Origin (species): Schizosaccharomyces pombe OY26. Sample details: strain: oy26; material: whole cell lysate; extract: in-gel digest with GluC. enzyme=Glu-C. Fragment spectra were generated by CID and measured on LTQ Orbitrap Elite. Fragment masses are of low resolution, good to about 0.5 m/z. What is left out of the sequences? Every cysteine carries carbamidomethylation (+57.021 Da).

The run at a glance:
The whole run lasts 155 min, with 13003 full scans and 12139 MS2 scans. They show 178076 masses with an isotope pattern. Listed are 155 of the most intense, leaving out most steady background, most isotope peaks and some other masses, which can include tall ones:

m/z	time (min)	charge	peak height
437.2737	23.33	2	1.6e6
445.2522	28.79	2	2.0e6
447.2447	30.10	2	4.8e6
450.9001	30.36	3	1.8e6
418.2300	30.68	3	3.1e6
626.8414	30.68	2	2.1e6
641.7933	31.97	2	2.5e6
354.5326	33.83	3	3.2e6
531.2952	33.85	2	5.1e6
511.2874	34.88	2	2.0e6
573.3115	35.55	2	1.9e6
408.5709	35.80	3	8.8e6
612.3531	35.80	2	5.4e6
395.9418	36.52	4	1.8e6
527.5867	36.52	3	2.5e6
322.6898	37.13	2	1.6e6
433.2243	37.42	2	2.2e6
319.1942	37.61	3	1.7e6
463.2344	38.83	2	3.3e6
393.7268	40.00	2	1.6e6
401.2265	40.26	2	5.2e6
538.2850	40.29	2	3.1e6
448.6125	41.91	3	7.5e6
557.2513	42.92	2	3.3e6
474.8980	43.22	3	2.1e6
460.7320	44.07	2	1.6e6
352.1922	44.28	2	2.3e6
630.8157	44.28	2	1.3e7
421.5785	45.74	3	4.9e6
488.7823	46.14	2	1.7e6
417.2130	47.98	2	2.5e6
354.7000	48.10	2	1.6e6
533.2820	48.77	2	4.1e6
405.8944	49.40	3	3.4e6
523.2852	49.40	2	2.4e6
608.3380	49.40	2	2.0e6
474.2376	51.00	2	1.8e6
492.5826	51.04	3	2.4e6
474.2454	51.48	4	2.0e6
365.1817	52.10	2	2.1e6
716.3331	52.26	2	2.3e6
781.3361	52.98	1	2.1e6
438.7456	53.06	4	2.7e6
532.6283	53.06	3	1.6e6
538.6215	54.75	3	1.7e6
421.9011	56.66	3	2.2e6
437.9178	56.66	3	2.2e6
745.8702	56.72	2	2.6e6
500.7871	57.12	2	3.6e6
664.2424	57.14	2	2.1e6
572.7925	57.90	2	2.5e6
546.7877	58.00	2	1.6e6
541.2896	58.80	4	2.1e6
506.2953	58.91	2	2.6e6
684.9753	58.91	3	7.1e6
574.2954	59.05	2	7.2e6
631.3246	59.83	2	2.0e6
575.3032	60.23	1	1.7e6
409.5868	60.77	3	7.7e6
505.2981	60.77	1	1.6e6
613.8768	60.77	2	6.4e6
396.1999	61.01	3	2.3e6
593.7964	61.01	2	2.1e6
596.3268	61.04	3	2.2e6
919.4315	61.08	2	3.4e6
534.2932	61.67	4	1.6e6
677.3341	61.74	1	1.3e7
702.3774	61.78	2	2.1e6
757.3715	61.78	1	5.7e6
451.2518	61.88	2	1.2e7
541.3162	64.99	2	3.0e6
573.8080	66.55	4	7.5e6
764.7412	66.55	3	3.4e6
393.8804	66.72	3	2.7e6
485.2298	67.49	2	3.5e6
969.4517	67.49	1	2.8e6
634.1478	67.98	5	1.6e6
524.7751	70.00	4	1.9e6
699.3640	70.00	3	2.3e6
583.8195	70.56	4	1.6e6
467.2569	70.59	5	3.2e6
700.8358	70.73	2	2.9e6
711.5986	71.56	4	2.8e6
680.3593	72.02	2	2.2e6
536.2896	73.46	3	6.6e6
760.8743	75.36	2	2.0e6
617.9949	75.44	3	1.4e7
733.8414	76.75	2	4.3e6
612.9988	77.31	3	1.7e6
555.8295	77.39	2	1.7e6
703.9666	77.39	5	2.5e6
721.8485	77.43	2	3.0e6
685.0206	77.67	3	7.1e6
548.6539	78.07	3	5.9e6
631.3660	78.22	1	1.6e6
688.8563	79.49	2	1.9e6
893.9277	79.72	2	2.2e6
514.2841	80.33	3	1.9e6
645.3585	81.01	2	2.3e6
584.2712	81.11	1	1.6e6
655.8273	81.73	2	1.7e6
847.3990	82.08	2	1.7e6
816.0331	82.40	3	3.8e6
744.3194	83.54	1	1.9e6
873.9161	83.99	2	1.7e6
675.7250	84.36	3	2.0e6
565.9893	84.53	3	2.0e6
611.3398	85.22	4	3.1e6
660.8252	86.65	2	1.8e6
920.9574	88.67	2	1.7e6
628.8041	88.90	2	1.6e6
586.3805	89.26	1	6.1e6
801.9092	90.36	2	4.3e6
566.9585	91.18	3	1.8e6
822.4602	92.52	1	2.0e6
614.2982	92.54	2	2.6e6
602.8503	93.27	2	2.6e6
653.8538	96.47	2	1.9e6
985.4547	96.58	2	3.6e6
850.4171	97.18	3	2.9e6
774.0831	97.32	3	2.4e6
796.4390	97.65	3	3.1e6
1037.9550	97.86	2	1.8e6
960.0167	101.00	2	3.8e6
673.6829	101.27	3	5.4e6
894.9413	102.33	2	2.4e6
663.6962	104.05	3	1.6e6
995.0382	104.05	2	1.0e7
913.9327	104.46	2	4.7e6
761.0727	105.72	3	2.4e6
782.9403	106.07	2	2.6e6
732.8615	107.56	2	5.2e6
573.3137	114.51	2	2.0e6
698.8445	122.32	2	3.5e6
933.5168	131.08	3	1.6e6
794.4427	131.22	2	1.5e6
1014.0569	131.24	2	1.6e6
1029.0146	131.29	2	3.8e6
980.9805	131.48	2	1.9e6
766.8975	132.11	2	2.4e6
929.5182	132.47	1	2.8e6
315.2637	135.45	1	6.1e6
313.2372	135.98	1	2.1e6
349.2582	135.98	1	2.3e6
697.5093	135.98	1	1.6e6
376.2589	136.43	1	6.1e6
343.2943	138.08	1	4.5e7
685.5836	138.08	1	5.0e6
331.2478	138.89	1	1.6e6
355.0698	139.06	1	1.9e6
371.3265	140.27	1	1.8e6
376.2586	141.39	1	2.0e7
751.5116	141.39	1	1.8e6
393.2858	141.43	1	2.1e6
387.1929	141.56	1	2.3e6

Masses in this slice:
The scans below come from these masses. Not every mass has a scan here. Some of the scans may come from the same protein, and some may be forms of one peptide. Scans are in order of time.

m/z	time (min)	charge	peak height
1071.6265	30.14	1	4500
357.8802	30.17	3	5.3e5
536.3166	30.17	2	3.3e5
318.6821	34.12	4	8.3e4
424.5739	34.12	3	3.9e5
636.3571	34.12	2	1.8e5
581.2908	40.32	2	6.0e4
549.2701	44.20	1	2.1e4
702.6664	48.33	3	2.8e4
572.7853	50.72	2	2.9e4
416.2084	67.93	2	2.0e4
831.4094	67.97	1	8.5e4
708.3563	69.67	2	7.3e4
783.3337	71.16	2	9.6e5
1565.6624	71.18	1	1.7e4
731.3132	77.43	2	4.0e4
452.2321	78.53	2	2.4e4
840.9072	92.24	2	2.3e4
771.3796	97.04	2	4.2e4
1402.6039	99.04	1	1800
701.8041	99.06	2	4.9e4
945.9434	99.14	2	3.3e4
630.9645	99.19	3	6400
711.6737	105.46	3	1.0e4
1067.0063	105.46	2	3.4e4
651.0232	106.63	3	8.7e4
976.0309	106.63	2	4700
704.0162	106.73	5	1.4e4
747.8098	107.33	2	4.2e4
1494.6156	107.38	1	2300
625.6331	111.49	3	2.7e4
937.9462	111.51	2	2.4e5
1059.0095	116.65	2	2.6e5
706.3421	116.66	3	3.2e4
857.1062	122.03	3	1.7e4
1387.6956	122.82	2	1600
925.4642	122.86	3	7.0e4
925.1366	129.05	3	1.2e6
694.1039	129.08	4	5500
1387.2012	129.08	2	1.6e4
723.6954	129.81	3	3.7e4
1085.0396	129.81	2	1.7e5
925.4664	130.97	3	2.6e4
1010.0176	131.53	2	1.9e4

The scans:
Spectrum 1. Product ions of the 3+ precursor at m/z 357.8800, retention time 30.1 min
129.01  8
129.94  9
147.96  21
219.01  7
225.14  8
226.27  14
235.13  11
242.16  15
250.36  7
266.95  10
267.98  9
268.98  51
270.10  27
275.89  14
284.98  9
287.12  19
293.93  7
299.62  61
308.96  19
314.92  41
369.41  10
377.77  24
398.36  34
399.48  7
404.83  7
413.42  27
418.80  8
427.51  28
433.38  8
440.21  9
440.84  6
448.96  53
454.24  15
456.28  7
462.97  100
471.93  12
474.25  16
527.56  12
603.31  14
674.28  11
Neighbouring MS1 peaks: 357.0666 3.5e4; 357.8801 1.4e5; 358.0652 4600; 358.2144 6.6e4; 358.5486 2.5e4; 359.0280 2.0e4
Fragment matches: 129.01 a1 | 147.96 y1 | 219.01 y2 | 226.27 b4-H2O++ | 235.13 b4++ | 242.16 a2 | 299.62 b5++ | 377.77 b6++ | 398.36 b3 | 399.48 b3 13C | 427.51 b7++ | 456.28 y4-H2O | 462.97 b8++ | 474.25 y4 | 603.31 y5 | 674.28 y6
Proposed sequence: RIKAERVAE (secure, 99%)
Source protein: Elongation factor 1-beta (tef5, O74173)

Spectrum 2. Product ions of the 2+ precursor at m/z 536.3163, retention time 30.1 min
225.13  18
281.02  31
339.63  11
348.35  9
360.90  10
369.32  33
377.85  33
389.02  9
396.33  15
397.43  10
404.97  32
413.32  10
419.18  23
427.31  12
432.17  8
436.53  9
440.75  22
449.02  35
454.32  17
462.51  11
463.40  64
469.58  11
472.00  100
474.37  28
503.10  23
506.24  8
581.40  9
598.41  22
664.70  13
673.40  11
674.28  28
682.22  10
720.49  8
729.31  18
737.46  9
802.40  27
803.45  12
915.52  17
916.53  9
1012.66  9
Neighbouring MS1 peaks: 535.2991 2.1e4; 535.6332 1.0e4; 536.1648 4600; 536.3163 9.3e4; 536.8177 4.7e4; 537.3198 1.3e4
Same neutral mass as scan 1, in a different charge state and at about the same time. The peaks in common include scan 1's b6++, y4 and y6.
Fragment matches: 377.85 b6++ | 474.37 y4 | 581.40 b5-NH3 | 598.41 b5 | 674.28 y6 | 737.46 b6-NH3 | 802.40 y7 | 803.45 y7 13C | 915.52 y8 | 916.53 y8 13C
Proposed sequence: RIKAERVAE (secure, 99%)
Source protein: Elongation factor 1-beta (tef5, O74173)

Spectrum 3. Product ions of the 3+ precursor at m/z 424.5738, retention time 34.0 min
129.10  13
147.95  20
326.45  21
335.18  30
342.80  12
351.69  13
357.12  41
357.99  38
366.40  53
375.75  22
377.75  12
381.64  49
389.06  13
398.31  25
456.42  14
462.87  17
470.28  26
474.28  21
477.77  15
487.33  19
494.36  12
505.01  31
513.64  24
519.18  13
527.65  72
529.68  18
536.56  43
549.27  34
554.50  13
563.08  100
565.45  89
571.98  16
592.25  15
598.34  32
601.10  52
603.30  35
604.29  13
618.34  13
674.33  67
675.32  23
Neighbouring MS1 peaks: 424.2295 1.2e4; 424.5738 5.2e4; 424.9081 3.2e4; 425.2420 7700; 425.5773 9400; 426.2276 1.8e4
Relative to scan 1, this peptide measures about 200.08 Da heavier. Shared peaks include scan 1's y1, y4, y5 and y6. Moved by the same mass, divided by the ion's charge: that scan's b3 to 598.34 (b5 here), b4++ to 335.18 (b6++ here), b6++ to 477.77 (b8++ here), b7++ to 527.65 (b9++ here), b8++ to 563.08 (b10++ here).
Fragment matches: 147.95 y1 | 335.18 b6++ | 357.12 b3 | 470.28 b4 | 474.28 y4 | 477.77 b8++ | 527.65 b9++ | 536.56 y9++ | 563.08 b10++ | 598.34 b5 | 601.10 y10++ | 603.30 y5 | 604.29 y5 13C | 674.33 y6 | 675.32 y6 13C
Proposed sequence: AERIKAERVAE (secure, 99%)
Source protein: Elongation factor 1-beta (tef5, O74173)

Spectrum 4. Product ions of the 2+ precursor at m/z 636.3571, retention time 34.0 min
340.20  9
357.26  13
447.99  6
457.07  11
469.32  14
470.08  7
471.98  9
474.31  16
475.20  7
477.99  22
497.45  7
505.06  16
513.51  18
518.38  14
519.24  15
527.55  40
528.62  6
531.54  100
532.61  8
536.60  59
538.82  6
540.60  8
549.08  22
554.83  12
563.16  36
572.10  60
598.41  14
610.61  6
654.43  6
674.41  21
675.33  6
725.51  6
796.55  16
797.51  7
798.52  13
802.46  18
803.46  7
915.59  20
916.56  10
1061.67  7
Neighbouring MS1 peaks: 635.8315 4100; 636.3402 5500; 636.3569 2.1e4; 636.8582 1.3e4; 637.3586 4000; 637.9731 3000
The same neutral mass as scan 3, in a different charge state and at about the same time. The peaks in common include scan 3's b3, b5, b8++, b10++, y4, y6 and y9++.
Fragment matches: 340.20 b3-NH3 | 357.26 b3 | 474.31 y4 | 475.20 y4 13C | 477.99 b8++ | 527.55 b9++ or y9-H2O++ | 536.60 y9++ | 563.16 b10++ | 598.41 b5 | 674.41 y6 | 675.33 y6 13C | 798.52 b7 | 802.46 y7 | 803.46 y7 13C | 915.59 y8 | 916.56 y8 13C
Proposed sequence: AERIKAERVAE (secure, 99%)
Source protein: Elongation factor 1-beta (tef5, O74173)

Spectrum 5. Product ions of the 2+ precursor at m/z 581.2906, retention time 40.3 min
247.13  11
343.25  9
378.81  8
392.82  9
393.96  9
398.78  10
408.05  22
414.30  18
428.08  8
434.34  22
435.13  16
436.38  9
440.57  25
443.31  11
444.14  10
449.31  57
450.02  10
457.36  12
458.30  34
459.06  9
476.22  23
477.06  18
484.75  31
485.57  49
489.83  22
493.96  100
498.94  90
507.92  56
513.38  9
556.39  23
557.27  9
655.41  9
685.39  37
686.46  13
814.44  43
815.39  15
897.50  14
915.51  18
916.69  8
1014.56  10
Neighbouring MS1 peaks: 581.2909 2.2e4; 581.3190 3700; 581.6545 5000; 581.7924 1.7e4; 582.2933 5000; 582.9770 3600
Fragment matches: 247.13 y2 | 343.25 b6++ | 414.30 b3 | 457.36 a4 | 458.30 b8++ | 507.92 b9++ or y9-H2O++ | 556.39 b5 | 557.27 b5 13C | 685.39 b6 | 686.46 b6 13C | 814.44 b7 | 815.39 b7 13C | 897.50 b8-H2O | 915.51 b8 | 916.69 b8 13C | 1014.56 b9
Proposed sequence: (+42.01)-SKRAAEETVE (probable, 95%)
Source protein: Ribosome assembly protein rrb1 (rrb1, Q9P783)

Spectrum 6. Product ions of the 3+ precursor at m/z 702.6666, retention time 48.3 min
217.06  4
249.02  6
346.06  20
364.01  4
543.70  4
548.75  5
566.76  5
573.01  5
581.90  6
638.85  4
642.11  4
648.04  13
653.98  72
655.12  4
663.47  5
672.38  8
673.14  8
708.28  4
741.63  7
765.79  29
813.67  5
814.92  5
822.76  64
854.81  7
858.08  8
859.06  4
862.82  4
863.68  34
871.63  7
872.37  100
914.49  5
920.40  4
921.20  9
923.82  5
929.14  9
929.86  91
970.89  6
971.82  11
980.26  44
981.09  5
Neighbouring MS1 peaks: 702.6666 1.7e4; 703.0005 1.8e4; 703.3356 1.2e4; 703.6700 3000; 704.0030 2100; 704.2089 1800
Fragment matches: 249.02 y2 | 346.06 y3-H2O | 364.01 y3 | 543.70 b10++ | 653.98 y19+++ or b19+++ | 765.79 b15++ | 822.76 b16++ | 872.37 b17++ | 929.86 b18++ | 971.82 b19-NH3++ or y19-NH3++ | 980.26 y19++ or b19++
Proposed sequence: FNSKNGPGQRGTVADNVDTE (secure, 99%)
Source protein: Ribosome assembly protein rrb1 (rrb1, Q9P783)

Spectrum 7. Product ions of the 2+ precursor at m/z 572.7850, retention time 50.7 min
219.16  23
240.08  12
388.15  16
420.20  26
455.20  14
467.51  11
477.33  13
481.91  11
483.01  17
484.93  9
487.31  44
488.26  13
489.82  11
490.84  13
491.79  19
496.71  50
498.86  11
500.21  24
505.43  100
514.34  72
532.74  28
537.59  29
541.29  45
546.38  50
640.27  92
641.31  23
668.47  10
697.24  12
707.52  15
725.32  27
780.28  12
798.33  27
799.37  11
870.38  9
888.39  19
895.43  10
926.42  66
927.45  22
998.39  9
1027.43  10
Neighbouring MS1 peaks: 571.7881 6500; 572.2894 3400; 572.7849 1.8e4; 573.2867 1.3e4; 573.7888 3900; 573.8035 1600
Fragment matches: 219.16 y2 | 240.08 b2-NH3 | 420.20 b3 | 477.33 b4 | 505.43 y5 | 514.34 b9++ | 640.27 b5 | 641.31 b5 13C | 697.24 b6 | 725.32 y7 | 780.28 b7-H2O | 798.33 b7 | 799.37 b7 13C | 870.38 y8-H2O | 888.39 y8 | 926.42 b8 | 927.45 b8 13C | 998.39 y9-H2O | 1027.43 b9
Proposed sequence: KQYGYGTQTV (secure, 99%)
Source protein: Probable proteasome subunit beta type-7 (SPBC577.10, Q9USQ9)

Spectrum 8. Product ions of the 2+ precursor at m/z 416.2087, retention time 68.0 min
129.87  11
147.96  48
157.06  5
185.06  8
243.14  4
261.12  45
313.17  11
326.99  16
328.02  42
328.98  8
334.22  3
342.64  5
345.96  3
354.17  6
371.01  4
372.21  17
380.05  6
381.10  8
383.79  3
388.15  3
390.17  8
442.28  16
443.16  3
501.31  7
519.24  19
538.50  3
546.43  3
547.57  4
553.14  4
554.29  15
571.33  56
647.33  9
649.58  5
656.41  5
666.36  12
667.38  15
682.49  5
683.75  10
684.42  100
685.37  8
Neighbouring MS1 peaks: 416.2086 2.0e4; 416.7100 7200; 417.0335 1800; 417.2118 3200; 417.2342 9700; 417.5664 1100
Fragment matches: 147.96 y1 | 157.06 a2 | 185.06 b2 | 243.14 y2-H2O | 261.12 y2 | 313.17 b3 | 372.21 y3-H2O | 390.17 y3 | 442.28 b4 | 443.16 b4 13C | 501.31 y4-H2O | 519.24 y4 | 554.29 b5-NH3 | 571.33 b5 | 647.33 y5 | 656.41 a6 | 666.36 b6-H2O | 667.38 b6-NH3 | 684.42 b6 | 685.37 b6 13C
Proposed sequence: ALQEELE (secure, 99%)
Source protein: Elongation factor 1-beta (tef5, O74173)

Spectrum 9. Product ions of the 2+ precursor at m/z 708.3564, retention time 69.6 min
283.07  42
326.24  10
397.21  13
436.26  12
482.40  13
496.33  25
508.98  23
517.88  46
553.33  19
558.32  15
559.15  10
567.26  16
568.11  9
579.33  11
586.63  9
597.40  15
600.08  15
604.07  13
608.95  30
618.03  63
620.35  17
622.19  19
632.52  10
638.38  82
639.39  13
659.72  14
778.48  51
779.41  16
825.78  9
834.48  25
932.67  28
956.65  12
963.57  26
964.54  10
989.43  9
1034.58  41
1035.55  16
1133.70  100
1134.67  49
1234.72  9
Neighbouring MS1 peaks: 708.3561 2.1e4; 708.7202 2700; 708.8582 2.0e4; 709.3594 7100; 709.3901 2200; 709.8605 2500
Fragment matches: none made
Proposed sequence: unassigned

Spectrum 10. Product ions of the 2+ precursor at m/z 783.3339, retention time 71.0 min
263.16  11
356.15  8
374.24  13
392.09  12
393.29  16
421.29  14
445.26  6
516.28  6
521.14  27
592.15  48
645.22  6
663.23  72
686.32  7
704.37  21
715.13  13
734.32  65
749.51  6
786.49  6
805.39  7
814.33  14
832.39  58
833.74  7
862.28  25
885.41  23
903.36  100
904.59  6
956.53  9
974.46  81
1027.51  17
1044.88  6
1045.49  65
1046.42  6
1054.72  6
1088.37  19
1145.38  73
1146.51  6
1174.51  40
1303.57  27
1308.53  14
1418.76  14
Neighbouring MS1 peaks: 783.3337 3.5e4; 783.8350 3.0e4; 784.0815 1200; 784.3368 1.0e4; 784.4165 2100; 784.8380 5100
Fragment matches: 263.16 y2 | 392.09 y3 | 393.29 a4 | 421.29 b4 | 521.14 y4 | 592.15 y5 | 645.22 y6-H2O | 663.23 y6 | 686.32 b7-H2O | 704.37 b7 | 734.32 y7 | 805.39 y8 | 814.33 b9-H2O | 832.39 b9 | 862.28 y9 | 885.41 b10-H2O | 903.36 b10 | 956.53 b11-H2O | 974.46 b11 | 1027.51 b12-H2O | 1045.49 b12 | 1046.42 b12 13C | 1088.37 y11 | 1145.38 y12 | 1174.51 b13 | 1303.57 b14 | 1308.53 y13 | 1418.76 b15
Proposed sequence: VSAYGPEGAAAAEEDE (secure, 99%)
Source protein: Elongation factor 1-beta (tef5, O74173)

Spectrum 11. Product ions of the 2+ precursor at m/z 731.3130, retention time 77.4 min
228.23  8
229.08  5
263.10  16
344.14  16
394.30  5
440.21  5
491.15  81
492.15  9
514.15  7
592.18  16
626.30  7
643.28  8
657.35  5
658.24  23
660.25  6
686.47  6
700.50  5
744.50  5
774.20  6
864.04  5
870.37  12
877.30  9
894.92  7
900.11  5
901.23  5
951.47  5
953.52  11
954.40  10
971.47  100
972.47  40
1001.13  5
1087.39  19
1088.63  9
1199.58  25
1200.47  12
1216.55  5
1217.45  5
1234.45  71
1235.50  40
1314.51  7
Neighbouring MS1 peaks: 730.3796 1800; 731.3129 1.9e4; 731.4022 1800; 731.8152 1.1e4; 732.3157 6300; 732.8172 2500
Fragment matches: 228.23 b2 | 263.10 y2 | 394.30 y3 | 491.15 y4 | 492.15 y4 13C | 592.18 y5 | 626.30 b5 | 658.24 b11++ | 870.37 b7 | 953.52 b8-H2O | 971.47 b8 | 972.47 b8 13C | 1199.58 b10 | 1200.47 b10 13C | 1216.55 y10-H2O | 1234.45 y10 | 1235.50 y10 13C | 1314.51 b11
Proposed sequence: VKPWDDETPMDE (secure, 99%)
Source protein: Elongation factor 1-beta (tef5, O74173)

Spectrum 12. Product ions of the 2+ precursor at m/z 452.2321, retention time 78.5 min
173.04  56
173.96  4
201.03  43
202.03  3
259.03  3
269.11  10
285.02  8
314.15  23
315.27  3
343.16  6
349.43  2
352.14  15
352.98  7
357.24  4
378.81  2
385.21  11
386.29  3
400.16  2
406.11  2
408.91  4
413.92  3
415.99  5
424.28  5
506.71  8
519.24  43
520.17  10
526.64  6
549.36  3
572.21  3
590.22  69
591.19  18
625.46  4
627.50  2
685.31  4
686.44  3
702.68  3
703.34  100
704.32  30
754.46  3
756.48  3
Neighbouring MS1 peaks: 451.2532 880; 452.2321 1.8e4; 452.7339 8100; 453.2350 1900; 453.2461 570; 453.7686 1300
Fragment matches: 173.04 a2 | 201.03 b2 | 285.02 y2 | 314.15 b3 | 352.14 y6++ | 357.24 a4 | 385.21 b4 | 386.29 b4 13C | 519.24 y4 | 520.17 y4 13C | 572.21 y5-H2O | 590.22 y5 | 591.19 y5 13C | 685.31 y6-H2O | 703.34 y6 | 704.32 y6 13C | 756.48 b7
Proposed sequence: SLLASFHE (secure, 99%)
Source protein: Ribosome assembly protein rrb1 (rrb1, Q9P783)

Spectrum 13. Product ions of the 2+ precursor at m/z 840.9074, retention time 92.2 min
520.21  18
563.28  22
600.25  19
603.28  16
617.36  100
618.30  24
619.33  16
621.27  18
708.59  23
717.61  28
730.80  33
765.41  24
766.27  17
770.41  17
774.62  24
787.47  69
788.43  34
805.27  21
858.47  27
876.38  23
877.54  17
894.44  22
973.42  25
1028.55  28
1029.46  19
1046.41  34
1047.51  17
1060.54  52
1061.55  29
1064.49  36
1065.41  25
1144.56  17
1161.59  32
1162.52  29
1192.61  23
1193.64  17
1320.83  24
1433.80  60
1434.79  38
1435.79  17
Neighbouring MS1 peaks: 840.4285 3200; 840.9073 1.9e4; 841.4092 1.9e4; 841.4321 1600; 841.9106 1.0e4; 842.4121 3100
Fragment matches: 520.21 b5 | 600.25 y5-NH3 | 603.28 b6-H2O | 617.36 y5 | 618.30 y5 13C | 621.27 b6 | 717.61 b14++ | 770.41 y7-NH3 | 774.62 b15++ | 787.47 y7 | 788.43 y7 13C | 858.47 y8 | 876.38 b9-H2O | 894.44 b9 | 973.42 y9 | 1046.41 b11-H2O | 1047.51 b11-H2O 13C | 1060.54 y10 | 1061.55 y10 13C | 1064.49 b11 | 1065.41 b11 13C | 1144.56 y11-NH3 | 1161.59 y11 | 1162.52 y11 13C | 1192.61 b12 | 1193.64 b12 13C | 1433.80 b14 | 1434.79 b14 13C
Proposed sequence: GFSDLTSDAGLKQLND (secure, 99%)
Source protein: Elongation factor 1-beta (tef5, O74173)

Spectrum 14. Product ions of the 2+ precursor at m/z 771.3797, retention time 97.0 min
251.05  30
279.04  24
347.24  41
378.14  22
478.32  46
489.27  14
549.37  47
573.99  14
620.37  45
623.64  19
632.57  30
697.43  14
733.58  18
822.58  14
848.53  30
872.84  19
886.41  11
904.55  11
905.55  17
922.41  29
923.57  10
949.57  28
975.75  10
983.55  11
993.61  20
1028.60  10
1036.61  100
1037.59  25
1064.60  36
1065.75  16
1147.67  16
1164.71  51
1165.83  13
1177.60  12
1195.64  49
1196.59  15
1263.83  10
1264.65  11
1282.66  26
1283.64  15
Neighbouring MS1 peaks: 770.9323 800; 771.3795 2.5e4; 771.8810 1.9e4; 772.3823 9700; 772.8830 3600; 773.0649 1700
Fragment matches: 251.05 a2 | 279.04 b2 | 347.24 y3 | 378.14 b3 | 478.32 y4 | 489.27 b4-NH3 | 549.37 y5 | 573.99 y11-H2O++ | 620.37 y6 | 623.64 y12-H2O++ | 632.57 y12++ | 733.58 y7 | 848.53 y8 | 904.55 b8-H2O | 905.55 b8-NH3 | 922.41 b8 | 923.57 b8 13C | 949.57 y9 | 993.61 b9 | 1036.61 y10 | 1037.59 y10 13C | 1064.60 b10 | 1065.75 b10 13C | 1147.67 y11-NH3 | 1164.71 y11 | 1165.83 y11 13C | 1177.60 b11-H2O | 1195.64 b11 | 1196.59 b11 13C | 1263.83 y12 | 1264.65 b12-H2O | 1282.66 b12 | 1283.64 b12 13C
Proposed sequence: DYVQSTDIAAMSKL (secure, 99%)
Source protein: Elongation factor 1-beta (tef5, O74173)

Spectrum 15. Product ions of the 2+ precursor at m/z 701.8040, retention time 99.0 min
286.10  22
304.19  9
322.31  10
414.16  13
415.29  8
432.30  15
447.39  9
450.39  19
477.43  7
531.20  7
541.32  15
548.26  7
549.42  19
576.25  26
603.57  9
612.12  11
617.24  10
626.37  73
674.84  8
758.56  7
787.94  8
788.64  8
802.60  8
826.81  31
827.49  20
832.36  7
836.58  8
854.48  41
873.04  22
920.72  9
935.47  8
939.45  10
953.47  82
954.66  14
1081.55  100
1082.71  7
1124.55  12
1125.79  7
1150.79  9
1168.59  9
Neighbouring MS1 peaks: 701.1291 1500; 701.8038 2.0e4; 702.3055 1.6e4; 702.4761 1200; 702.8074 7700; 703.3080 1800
Fragment matches: 304.19 y3-H2O | 322.31 y3 | 432.30 y4-H2O | 447.39 b4 | 450.39 y4 | 531.20 y5-H2O | 548.26 a5 | 549.42 y5 | 576.25 b5 | 827.49 y7 | 836.58 b7-H2O | 854.48 b7 | 935.47 b8-H2O | 939.45 y8-NH3 | 953.47 b8 | 954.66 b8 13C | 1081.55 b9 | 1082.71 b9 13C | 1150.79 b10-H2O | 1168.59 b10
Proposed sequence: LEGFEDYVQSTD (secure, 99%)
Source protein: Elongation factor 1-beta (tef5, O74173)

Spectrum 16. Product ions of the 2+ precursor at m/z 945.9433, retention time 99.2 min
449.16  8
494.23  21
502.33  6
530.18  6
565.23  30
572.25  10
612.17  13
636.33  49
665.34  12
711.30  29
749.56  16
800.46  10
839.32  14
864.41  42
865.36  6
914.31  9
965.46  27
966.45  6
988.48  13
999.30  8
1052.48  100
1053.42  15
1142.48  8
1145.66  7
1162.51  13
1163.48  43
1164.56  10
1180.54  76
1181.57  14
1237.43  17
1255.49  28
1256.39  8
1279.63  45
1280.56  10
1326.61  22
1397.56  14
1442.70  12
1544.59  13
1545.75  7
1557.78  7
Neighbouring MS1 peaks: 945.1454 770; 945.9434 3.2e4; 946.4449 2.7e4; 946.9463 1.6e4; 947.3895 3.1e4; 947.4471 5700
Fragment matches: 449.16 b4 | 494.23 y4 | 565.23 y5 | 612.17 b5 | 636.33 y6 | 711.30 b6 | 749.56 y7 | 839.32 b7 | 864.41 y8 | 865.36 y8 13C | 965.46 y9 | 966.45 y9 13C | 1052.48 y10 | 1053.42 y10 13C | 1142.48 b10 | 1162.51 y11-H2O | 1163.48 y11-NH3 | 1164.56 y11-NH3 13C | 1180.54 y11 | 1181.57 y11 13C | 1237.43 b11-H2O | 1255.49 b11 | 1256.39 b11 13C | 1279.63 y12 | 1280.56 y12 13C | 1326.61 b12 | 1397.56 b13 | 1442.70 y13 | 1544.59 b14 | 1545.75 b14 13C | 1557.78 y14
Proposed sequence: GFEDYVQSTDIAAM(+15.99)SKL (secure, 99%)
Source protein: Elongation factor 1-beta (tef5, O74173)

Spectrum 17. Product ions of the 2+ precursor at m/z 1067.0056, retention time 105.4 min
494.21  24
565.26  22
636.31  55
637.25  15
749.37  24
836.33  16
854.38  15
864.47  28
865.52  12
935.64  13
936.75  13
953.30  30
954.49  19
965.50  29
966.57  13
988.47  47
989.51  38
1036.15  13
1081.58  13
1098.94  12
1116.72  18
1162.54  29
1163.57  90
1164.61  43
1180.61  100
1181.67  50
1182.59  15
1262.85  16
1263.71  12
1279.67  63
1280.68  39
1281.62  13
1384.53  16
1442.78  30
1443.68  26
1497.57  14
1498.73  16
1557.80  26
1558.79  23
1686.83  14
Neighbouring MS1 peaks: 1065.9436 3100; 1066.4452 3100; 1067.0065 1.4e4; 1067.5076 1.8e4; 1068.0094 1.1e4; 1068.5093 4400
Against scan 16, the neutral mass is about 242.12 Da heavier. Recurring here: scan 16's y6, y7, y8, y9, y11, y12, y13 and y14. Moved by the same mass: scan 16's b5 to 854.38 (b7 here), b6 to 953.30 (b8 here), b7 to 1081.58 (b9 here), b10 to 1384.53 (b12 here), b11 to 1497.57 (b13 here).
Fragment matches: 494.21 y4 | 565.26 y5 | 636.31 y6 | 637.25 y6 13C | 749.37 y7 | 836.33 b7-H2O | 854.38 b7 | 864.47 y8 | 865.52 y8 13C | 953.30 b8 | 954.49 b8 13C | 965.50 y9 | 966.57 y9 13C | 1081.58 b9 | 1162.54 y11-H2O | 1163.57 y11-NH3 | 1164.61 y11-NH3 13C | 1180.61 y11 | 1181.67 y11 13C | 1279.67 y12 | 1280.68 y12 13C | 1384.53 b12 | 1442.78 y13 | 1443.68 y13 13C | 1497.57 b13 | 1498.73 b13 13C | 1557.80 y14 | 1558.79 y14 13C | 1686.83 y15
Proposed sequence: LEGFEDYVQSTDIAAM(+15.99)SKL (secure, 99%)
Source protein: Elongation factor 1-beta (tef5, O74173)

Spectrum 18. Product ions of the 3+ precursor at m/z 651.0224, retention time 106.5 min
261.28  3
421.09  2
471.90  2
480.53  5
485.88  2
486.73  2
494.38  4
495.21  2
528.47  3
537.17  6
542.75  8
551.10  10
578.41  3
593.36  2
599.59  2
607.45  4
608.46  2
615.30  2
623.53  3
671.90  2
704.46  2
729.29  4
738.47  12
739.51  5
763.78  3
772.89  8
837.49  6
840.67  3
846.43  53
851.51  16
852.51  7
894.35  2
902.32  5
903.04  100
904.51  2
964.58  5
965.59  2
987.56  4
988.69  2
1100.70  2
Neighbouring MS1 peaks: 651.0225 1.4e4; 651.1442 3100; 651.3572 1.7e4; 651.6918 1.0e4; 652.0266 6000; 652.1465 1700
Fragment matches: 261.28 y2 | 421.09 b8++ | 494.38 b9++ | 551.10 b10++ | 607.45 b11++ | 623.53 y5 | 729.29 b13++ | 738.47 y6 | 739.51 y6 13C | 840.67 b8 | 846.43 b15++ | 851.51 y7 | 852.51 y7 13C | 964.58 y8 | 965.59 y8 13C | 987.56 b9 | 988.69 b9 13C | 1100.70 b10
Proposed sequence: AGLKQLNDFLLDKSFIE (secure, 99%)
Source protein: Elongation factor 1-beta (tef5, O74173)

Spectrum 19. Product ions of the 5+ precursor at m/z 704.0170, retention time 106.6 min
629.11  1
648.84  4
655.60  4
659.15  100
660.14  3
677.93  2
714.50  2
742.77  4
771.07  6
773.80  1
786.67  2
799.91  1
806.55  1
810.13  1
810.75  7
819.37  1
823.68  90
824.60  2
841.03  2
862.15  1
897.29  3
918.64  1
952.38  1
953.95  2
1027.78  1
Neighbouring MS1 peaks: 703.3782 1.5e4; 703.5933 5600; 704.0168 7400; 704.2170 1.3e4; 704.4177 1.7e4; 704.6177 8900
Fragment matches: none made
Proposed sequence: no confident match

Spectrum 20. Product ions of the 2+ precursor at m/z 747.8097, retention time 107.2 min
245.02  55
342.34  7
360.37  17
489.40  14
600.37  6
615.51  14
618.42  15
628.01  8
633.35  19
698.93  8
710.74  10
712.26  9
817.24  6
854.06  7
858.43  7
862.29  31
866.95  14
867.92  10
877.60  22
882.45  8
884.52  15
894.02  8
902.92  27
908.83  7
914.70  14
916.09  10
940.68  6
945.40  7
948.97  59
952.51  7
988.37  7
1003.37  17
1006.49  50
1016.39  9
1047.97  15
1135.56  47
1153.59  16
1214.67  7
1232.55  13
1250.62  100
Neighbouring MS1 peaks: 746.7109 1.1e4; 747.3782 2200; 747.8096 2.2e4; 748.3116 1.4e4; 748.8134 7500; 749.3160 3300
Fragment matches: 245.02 y2 | 360.37 y3 | 489.40 b4 or y4 | 600.37 y5-H2O | 615.51 b6-H2O | 618.42 y5 | 633.35 b6 | 862.29 y7 | 877.60 b8 | 1006.49 y9 | 1135.56 b10 | 1153.59 y10 | 1232.55 b11-H2O | 1250.62 b11
Proposed sequence: IDLFGSDEEEDPE (secure, 99%)
Source protein: Elongation factor 1-beta (tef5, O74173)

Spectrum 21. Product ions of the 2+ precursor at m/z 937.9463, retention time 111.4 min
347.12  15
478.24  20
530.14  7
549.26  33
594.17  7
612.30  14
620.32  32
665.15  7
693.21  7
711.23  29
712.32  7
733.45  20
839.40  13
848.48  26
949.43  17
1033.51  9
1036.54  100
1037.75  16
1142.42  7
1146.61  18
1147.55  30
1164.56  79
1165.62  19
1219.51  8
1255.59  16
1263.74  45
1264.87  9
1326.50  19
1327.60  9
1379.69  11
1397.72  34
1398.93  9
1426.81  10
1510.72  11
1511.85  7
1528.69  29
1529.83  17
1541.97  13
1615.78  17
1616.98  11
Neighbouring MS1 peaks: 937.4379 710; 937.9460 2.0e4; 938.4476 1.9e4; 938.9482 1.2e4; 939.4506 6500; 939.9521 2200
Relative to scan 16, the neutral mass is about 15.99 Da lighter. The peaks in common include scan 16's b5, b6, b7, b10, b11, b12 and b13. Moved by the same mass: scan 16's b14 to 1528.69, y4 to 478.24, y5 to 549.26, y6 to 620.32, y7 to 733.45.
Fragment matches: 347.12 y3 | 478.24 y4 | 549.26 y5 | 594.17 b5-H2O | 612.30 b5 | 620.32 y6 | 693.21 b6-H2O | 711.23 b6 | 712.32 b6 13C | 733.45 y7 | 839.40 b7 | 848.48 y8 | 949.43 y9 | 1036.54 y10 | 1142.42 b10 | 1146.61 y11-H2O | 1147.55 y11-NH3 | 1164.56 y11 | 1165.62 y11 13C | 1255.59 b11 | 1263.74 y12 | 1264.87 y12 13C | 1326.50 b12 | 1327.60 b12 13C | 1379.69 b13-H2O | 1397.72 b13 | 1426.81 y13 | 1510.72 b14-H2O | 1511.85 b14-H2O 13C | 1528.69 b14 | 1529.83 b14 13C | 1541.97 y14 | 1615.78 b15 | 1616.98 b15 13C
Proposed sequence: GFEDYVQSTDIAAMSKL (secure, 99%)
Source protein: Elongation factor 1-beta (tef5, O74173)

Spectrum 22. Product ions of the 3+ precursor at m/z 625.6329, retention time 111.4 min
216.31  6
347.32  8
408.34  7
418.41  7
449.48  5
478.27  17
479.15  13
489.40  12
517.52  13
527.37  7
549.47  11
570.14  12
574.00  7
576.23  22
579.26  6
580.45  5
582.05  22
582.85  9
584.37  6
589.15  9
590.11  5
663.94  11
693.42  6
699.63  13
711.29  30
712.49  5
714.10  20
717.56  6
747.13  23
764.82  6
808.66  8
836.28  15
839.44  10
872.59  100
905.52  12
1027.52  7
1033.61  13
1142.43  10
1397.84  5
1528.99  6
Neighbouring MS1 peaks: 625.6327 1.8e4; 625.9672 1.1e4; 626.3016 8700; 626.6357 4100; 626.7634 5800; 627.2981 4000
The same neutral mass as scan 21, at another charge and at about the same time. The peaks in common include that scan's b6, b7, b10, b13, y3, y4 and y5.
Fragment matches: 347.32 y3 | 478.27 y4 | 549.47 y5 | 574.00 y11-H2O++ | 584.37 a5 | 663.94 b12++ | 693.42 b6-H2O | 699.63 b13++ | 711.29 b6 | 714.10 y13++ | 764.82 b14++ | 808.66 b15++ | 836.28 y15++ | 839.44 b7 | 872.59 b16++ | 1027.52 b9 | 1142.43 b10 | 1397.84 b13
Proposed sequence: GFEDYVQSTDIAAMSKL (secure, 99%)
Source protein: Elongation factor 1-beta (tef5, O74173)

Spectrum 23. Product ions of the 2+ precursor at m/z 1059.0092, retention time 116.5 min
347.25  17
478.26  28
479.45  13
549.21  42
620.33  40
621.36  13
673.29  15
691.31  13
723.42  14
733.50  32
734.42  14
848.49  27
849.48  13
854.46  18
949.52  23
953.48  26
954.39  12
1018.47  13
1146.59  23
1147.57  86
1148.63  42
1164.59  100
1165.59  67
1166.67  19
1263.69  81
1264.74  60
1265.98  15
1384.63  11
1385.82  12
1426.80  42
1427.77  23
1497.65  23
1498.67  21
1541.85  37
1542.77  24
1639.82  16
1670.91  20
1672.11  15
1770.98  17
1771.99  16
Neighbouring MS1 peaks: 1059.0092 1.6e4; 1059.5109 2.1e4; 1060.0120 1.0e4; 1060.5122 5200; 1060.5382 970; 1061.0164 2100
Against scan 17, this peptide measures about 15.99 Da lighter. The peaks in common include scan 17's b7, b8, b12 and b13. Shifted by that mass: scan 17's y4 to 478.26, y5 to 549.21, y6 to 620.33, y7 to 733.50, y8 to 848.49.
Fragment matches: 347.25 y3 | 478.26 y4 | 549.21 y5 | 620.33 y6 | 621.36 y6 13C | 673.29 b6-H2O | 691.31 b6 | 733.50 y7 | 734.42 y7 13C | 848.49 y8 | 849.48 y8 13C | 854.46 b7 | 949.52 y9 | 953.48 b8 | 954.39 b8 13C | 1018.47 y10-H2O | 1146.59 y11-H2O | 1147.57 y11-NH3 | 1148.63 y11-NH3 13C | 1164.59 y11 | 1165.59 y11 13C | 1263.69 y12 | 1264.74 y12 13C | 1384.63 b12 | 1385.82 b12 13C | 1426.80 y13 | 1427.77 y13 13C | 1497.65 b13 | 1498.67 b13 13C | 1541.85 y14 | 1542.77 y14 13C | 1639.82 b15 | 1670.91 y15 | 1672.11 y15 13C
Proposed sequence: LEGFEDYVQSTDIAAMSKL (secure, 99%)
Source protein: Elongation factor 1-beta (tef5, O74173)

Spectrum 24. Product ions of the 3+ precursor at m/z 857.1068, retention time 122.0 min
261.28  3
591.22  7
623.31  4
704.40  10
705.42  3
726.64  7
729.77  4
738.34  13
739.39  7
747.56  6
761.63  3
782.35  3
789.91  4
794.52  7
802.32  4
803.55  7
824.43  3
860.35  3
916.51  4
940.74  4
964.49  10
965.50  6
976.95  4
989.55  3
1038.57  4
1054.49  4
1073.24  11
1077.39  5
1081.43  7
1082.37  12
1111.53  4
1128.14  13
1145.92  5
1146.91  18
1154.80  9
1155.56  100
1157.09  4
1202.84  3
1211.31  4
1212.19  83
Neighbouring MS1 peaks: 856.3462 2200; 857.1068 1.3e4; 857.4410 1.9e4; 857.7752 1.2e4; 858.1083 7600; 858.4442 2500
Compared with scan 18, the neutral mass is about 618.25 Da heavier. Shared peaks include scan 18's y5, y6 and y8. Shifted by that mass, divided by the ion's charge: scan 18's b8++ to 729.77 (b14++ here), b9++ to 803.55 (b15++ here), b11++ to 916.51 (b17++ here), b15++ to 1155.56 (b21++ here).
Fragment matches: 591.22 a6 | 623.31 y5 | 729.77 b14++ | 738.34 y6 | 739.39 y6 13C | 782.35 y13-H2O++ | 794.52 b15-H2O++ | 803.55 b15++ | 860.35 b9 | 916.51 b17++ | 940.74 y16++ | 964.49 y8 | 965.50 y8 13C | 1073.24 b20-NH3++ | 1081.43 b20++ | 1111.53 y9 | 1155.56 b21++
Proposed sequence: SDLTSDAGLKQLNDFLLDKSFIE (secure, 99%)
Source protein: Elongation factor 1-beta (tef5, O74173)

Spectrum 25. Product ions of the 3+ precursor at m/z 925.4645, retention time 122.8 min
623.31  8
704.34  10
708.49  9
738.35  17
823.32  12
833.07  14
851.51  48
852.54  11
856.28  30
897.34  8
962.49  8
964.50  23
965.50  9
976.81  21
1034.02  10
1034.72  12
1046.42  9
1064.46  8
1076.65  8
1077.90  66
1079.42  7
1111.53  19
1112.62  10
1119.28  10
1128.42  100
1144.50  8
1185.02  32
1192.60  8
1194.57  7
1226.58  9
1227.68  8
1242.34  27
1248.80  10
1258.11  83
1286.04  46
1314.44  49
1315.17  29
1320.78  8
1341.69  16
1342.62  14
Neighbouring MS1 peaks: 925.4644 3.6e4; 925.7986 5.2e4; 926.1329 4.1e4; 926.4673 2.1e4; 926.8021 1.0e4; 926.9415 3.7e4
Relative to scan 24, this peptide measures about 205.07 Da heavier. Shared peaks include that scan's y5, y6, y8 and y9. Shifted by that mass, divided by the ion's charge: that scan's b21++ to 1258.11 (b23++ here).
Fragment matches: 623.31 y5 | 708.49 b14-H2O++ or b7 | 738.35 y6 | 823.32 b8 | 851.51 y7 | 852.54 y7 13C | 856.28 y14++ | 962.49 b18++ | 964.50 y8 | 965.50 y8 13C | 976.81 y17++ | 1034.02 y18++ | 1046.42 b11-H2O | 1064.46 b11 | 1076.65 b20++ | 1077.90 y19++ | 1111.53 y9 | 1112.62 y9 13C | 1119.28 y20-H2O++ | 1128.42 y20++ | 1185.02 y21++ | 1192.60 b12 | 1226.58 y10 | 1227.68 y10 13C | 1242.34 y22++ | 1248.80 b23-H2O++ | 1258.11 b23++ | 1286.04 y23++ | 1314.44 b24++ | 1320.78 b13 | 1341.69 y11 | 1342.62 y11 13C
Proposed sequence: GFSDLTSDAGLKQLN(+0.98)DFLLDKSFIE (probable, 95%)
Source protein: Elongation factor 1-beta (tef5, O74173)

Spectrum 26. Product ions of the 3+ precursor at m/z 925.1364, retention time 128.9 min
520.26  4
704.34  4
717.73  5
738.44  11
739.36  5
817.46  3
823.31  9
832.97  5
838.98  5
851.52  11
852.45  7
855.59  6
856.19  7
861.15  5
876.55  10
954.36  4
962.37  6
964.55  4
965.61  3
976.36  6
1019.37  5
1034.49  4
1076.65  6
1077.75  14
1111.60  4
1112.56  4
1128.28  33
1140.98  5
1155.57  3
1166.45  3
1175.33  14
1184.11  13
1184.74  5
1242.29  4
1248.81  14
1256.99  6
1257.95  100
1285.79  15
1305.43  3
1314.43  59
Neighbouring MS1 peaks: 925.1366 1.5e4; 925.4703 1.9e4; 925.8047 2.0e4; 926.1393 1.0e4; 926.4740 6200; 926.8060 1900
Relative to scan 25, the neutral mass is about 0.98 Da lighter. The peaks in common include that scan's b8, y6, y7, y8, y9 and y17++.
Fragment matches: 520.26 b5 | 738.44 y6 | 739.36 y6 13C | 823.31 b8 | 851.52 y7 | 852.45 y7 13C | 855.59 y14++ | 876.55 b9-H2O or b24+++ | 964.55 y8 | 976.36 y17++ | 1111.60 y9
Proposed sequence: GFSDLTSDAGLKQLNDFLLDKSFIE (probable, 90%)
Source protein: Elongation factor 1-beta (tef5, O74173)

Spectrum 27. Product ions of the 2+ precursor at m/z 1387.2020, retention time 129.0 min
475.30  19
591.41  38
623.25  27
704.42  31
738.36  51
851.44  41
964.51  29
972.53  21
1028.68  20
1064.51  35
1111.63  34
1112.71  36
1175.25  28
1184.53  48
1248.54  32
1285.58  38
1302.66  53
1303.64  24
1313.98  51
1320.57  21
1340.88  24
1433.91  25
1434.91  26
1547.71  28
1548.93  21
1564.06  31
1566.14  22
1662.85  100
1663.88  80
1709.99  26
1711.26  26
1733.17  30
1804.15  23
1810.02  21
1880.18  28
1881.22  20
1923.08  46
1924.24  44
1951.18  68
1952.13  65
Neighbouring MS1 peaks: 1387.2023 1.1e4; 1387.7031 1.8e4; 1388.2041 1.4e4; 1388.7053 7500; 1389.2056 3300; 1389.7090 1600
Same neutral mass as scan 26, in a different charge state and at about the same time. The peaks in common include that scan's y6, y7, y8 and y9.
Fragment matches: 623.25 y5 | 738.36 y6 | 851.44 y7 | 964.51 y8 | 1064.51 b11 | 1111.63 y9 | 1184.53 y21++ | 1285.58 y23++ | 1302.66 b13-H2O | 1313.98 b24++ | 1320.57 b13 | 1340.88 y11 | 1433.91 b14 | 1434.91 b14 13C | 1547.71 b15 | 1662.85 b16 | 1663.88 b16 13C | 1709.99 y14 | 1810.02 b17 | 1880.18 y16 | 1881.22 y16 13C | 1923.08 b18 | 1924.24 b18 13C | 1951.18 y17 | 1952.13 y17 13C
Proposed sequence: GFSDLTSDAGLKQLNDFLLDKSFIE (secure, 99%)
Source protein: Elongation factor 1-beta (tef5, O74173)

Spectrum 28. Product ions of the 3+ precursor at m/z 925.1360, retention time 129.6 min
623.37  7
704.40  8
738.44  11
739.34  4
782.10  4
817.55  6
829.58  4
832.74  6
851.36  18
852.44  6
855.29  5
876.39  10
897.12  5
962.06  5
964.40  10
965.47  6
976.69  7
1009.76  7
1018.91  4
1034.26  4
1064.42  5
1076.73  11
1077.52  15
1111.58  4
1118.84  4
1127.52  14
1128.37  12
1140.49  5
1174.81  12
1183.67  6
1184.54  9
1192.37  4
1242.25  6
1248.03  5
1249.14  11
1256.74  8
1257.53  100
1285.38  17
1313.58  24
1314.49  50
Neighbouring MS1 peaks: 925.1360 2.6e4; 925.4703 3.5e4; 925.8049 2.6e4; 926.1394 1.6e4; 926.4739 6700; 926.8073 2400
The same precursor as scan 26. Shared peaks include scan 26's y6, y7, y8 and y9.
Fragment matches: 623.37 y5 | 738.44 y6 | 739.34 y6 13C | 851.36 y7 | 852.44 y7 13C | 876.39 b9-H2O or b24+++ | 962.06 b18++ | 964.40 y8 | 965.47 y8 13C | 1064.42 b11 | 1077.52 y19++ | 1111.58 y9 | 1127.52 y20++ | 1174.81 b22-H2O++ | 1183.67 b22++ | 1184.54 y21++ | 1192.37 b12 | 1257.53 b23++ | 1285.38 y23++ | 1313.58 b24++
Proposed sequence: GFSDLTSDAGLKQLNDFLLDKSFIE (secure, 99%)
Source protein: Elongation factor 1-beta (tef5, O74173)

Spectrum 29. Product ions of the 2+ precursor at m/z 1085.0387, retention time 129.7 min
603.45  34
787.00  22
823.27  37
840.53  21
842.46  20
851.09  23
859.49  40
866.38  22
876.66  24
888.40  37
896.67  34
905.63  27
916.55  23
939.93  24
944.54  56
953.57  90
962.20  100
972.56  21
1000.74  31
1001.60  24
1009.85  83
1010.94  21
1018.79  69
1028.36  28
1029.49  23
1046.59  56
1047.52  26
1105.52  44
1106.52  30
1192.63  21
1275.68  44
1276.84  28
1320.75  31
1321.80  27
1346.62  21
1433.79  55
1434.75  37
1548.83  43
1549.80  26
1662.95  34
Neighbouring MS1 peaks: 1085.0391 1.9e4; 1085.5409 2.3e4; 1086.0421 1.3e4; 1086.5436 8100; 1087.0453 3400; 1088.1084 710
Relative to scan 13, this peptide measures about 488.26 Da heavier. Recurring here: that scan's b12 and b14. Shifted by that mass, divided by the ion's charge: that scan's b14++ to 962.20 (b18++ here), b15++ to 1018.79 (b19++ here), y5 to 1105.52 (y9 here), y7 to 1275.68 (y11 here), y8 to 1346.62 (y12 here).
Fragment matches: 603.45 b6-H2O | 823.27 b8 | 866.38 a9 | 876.66 b9-H2O | 905.63 b17++ | 939.93 y17++ | 962.20 b18++ | 1018.79 b19++ | 1046.59 b11-H2O | 1047.52 b11-H2O 13C | 1105.52 y9 | 1106.52 y9 13C | 1192.63 b12 | 1275.68 y11 | 1276.84 y11 13C | 1320.75 b13 | 1321.80 b13 13C | 1346.62 y12 | 1433.79 b14 | 1434.75 b14 13C | 1548.83 y14 | 1549.80 y14 13C | 1662.95 b16
Proposed sequence: GFSDLTSDAGLKQLNDFLLD (secure, 99%)
Source protein: Elongation factor 1-beta (tef5, O74173)

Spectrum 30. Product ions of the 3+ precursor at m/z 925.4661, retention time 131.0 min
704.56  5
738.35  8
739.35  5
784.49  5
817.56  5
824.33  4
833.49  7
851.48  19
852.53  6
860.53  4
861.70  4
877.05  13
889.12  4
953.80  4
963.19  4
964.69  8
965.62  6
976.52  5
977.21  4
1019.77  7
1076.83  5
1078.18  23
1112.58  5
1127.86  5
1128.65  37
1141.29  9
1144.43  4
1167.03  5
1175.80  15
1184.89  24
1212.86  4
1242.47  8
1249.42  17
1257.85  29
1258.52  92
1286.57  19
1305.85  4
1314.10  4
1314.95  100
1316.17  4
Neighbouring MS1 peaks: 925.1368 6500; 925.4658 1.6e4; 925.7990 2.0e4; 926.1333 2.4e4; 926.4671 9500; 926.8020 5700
Fragment matches: 738.35 y6 | 739.35 y6 13C | 833.49 y7-H2O | 851.48 y7 | 852.53 y7 13C | 964.69 y8 | 965.62 y8 13C | 976.52 y17++ | 1076.83 b20++ | 1184.89 y21++ | 1242.47 y22++ | 1257.85 b23++ | 1314.10 b24++
Proposed sequence: GFSDLTSDAGLKQLN(+0.98)DFLLDKSFIE (uncertain, 50%) / GFSDLTSDAGLKQ(+0.98)LNDFLLDKSFIE (outside chance, 15%)
These differ only in where the modification sits.
Source protein: Elongation factor 1-beta (tef5, O74173), if the peptide is right

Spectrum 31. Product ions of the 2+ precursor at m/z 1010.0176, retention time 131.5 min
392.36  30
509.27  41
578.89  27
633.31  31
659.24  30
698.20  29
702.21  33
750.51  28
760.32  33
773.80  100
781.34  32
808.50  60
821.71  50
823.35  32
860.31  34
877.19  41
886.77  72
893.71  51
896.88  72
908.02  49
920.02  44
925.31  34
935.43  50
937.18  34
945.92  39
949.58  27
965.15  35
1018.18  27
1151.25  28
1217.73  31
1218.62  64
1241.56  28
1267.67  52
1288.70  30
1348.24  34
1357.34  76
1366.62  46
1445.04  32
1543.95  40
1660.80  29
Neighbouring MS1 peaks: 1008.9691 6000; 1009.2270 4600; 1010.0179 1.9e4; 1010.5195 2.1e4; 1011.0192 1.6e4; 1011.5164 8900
Fragment matches: 808.50 b12++ or y12-H2O++ | 937.18 b14++ or y14-H2O++ | 945.92 y14++ | 1217.73 y9
Proposed sequence: QEQFRLERENREKEK (outside chance, 35%)

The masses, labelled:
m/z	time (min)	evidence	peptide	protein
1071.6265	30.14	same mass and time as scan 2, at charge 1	RIKAERVAE	tef5
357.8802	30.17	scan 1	RIKAERVAE	tef5
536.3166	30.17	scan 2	RIKAERVAE	tef5
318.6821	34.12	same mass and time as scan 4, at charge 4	AERIKAERVAE	tef5
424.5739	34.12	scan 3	AERIKAERVAE	tef5
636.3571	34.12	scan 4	AERIKAERVAE	tef5
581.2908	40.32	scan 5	(+42.01)-SKRAAEETVE	rrb1
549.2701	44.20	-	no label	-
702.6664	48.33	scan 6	FNSKNGPGQRGTVADNVDTE	rrb1
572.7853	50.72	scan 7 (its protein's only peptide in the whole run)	KQYGYGTQTV	SPBC577.10 (rests on one peptide)
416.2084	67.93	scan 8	ALQEELE	tef5
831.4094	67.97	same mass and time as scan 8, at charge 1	ALQEELE	tef5
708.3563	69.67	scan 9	no label	-
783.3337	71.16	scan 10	VSAYGPEGAAAAEEDE	tef5
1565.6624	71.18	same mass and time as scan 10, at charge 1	VSAYGPEGAAAAEEDE	tef5
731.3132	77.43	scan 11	VKPWDDETPMDE	tef5
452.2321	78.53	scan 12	SLLASFHE	rrb1
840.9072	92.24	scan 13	GFSDLTSDAGLKQLND	tef5
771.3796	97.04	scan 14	DYVQSTDIAAMSKL	tef5
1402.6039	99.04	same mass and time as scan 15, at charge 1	LEGFEDYVQSTD	tef5
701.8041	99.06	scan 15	LEGFEDYVQSTD	tef5
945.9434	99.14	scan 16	GFEDYVQSTDIAAM(+15.99)SKL	tef5
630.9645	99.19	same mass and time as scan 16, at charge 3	GFEDYVQSTDIAAM(+15.99)SKL	tef5
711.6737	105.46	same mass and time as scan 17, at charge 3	LEGFEDYVQSTDIAAM(+15.99)SKL	tef5
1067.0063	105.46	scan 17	LEGFEDYVQSTDIAAM(+15.99)SKL	tef5
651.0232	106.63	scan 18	AGLKQLNDFLLDKSFIE	tef5
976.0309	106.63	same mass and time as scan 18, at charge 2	AGLKQLNDFLLDKSFIE	tef5
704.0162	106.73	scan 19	no label	-
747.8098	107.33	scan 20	IDLFGSDEEEDPE	tef5
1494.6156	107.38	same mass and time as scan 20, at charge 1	IDLFGSDEEEDPE	tef5
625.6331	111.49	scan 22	GFEDYVQSTDIAAMSKL	tef5
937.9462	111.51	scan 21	GFEDYVQSTDIAAMSKL	tef5
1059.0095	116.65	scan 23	LEGFEDYVQSTDIAAMSKL	tef5
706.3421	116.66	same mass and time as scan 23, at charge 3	LEGFEDYVQSTDIAAMSKL	tef5
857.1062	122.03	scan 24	SDLTSDAGLKQLNDFLLDKSFIE	tef5
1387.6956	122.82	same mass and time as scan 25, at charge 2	GFSDLTSDAGLKQLN(+0.98)DFLLDKSFIE	tef5
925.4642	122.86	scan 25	GFSDLTSDAGLKQLN(+0.98)DFLLDKSFIE	tef5
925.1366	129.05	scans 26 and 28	GFSDLTSDAGLKQLNDFLLDKSFIE	tef5
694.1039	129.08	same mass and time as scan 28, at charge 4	GFSDLTSDAGLKQLNDFLLDKSFIE	tef5
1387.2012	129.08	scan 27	GFSDLTSDAGLKQLNDFLLDKSFIE	tef5
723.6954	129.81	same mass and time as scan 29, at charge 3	GFSDLTSDAGLKQLNDFLLD	tef5
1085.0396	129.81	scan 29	GFSDLTSDAGLKQLNDFLLD	tef5
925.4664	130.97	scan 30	GFSDLTSDAGLKQLN(+0.98)DFLLDKSFIE (only a guess)	tef5, if the peptide is right
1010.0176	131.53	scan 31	QEQFRLERENREKEK (only a guess)	-

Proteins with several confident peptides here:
- Scans 1, 2, 3, 4, 8, 10, 11, 13, 14, 15, 16, 17, 18, 20, 21, 22, 23, 24, 25, 26, 27, 28 and 29: 15 peptides of Elongation factor 1-beta (tef5, O74173). These scans cover residues 2-26, 75-114, 135-146 and 191-214 of its 214 residues. Scan 30 may belong here too.
- Scans 5, 6 and 12: 3 peptides of Ribosome assembly protein rrb1 (rrb1, Q9P783). These scans cover residues 2-31 and 201-208 of its 480 residues.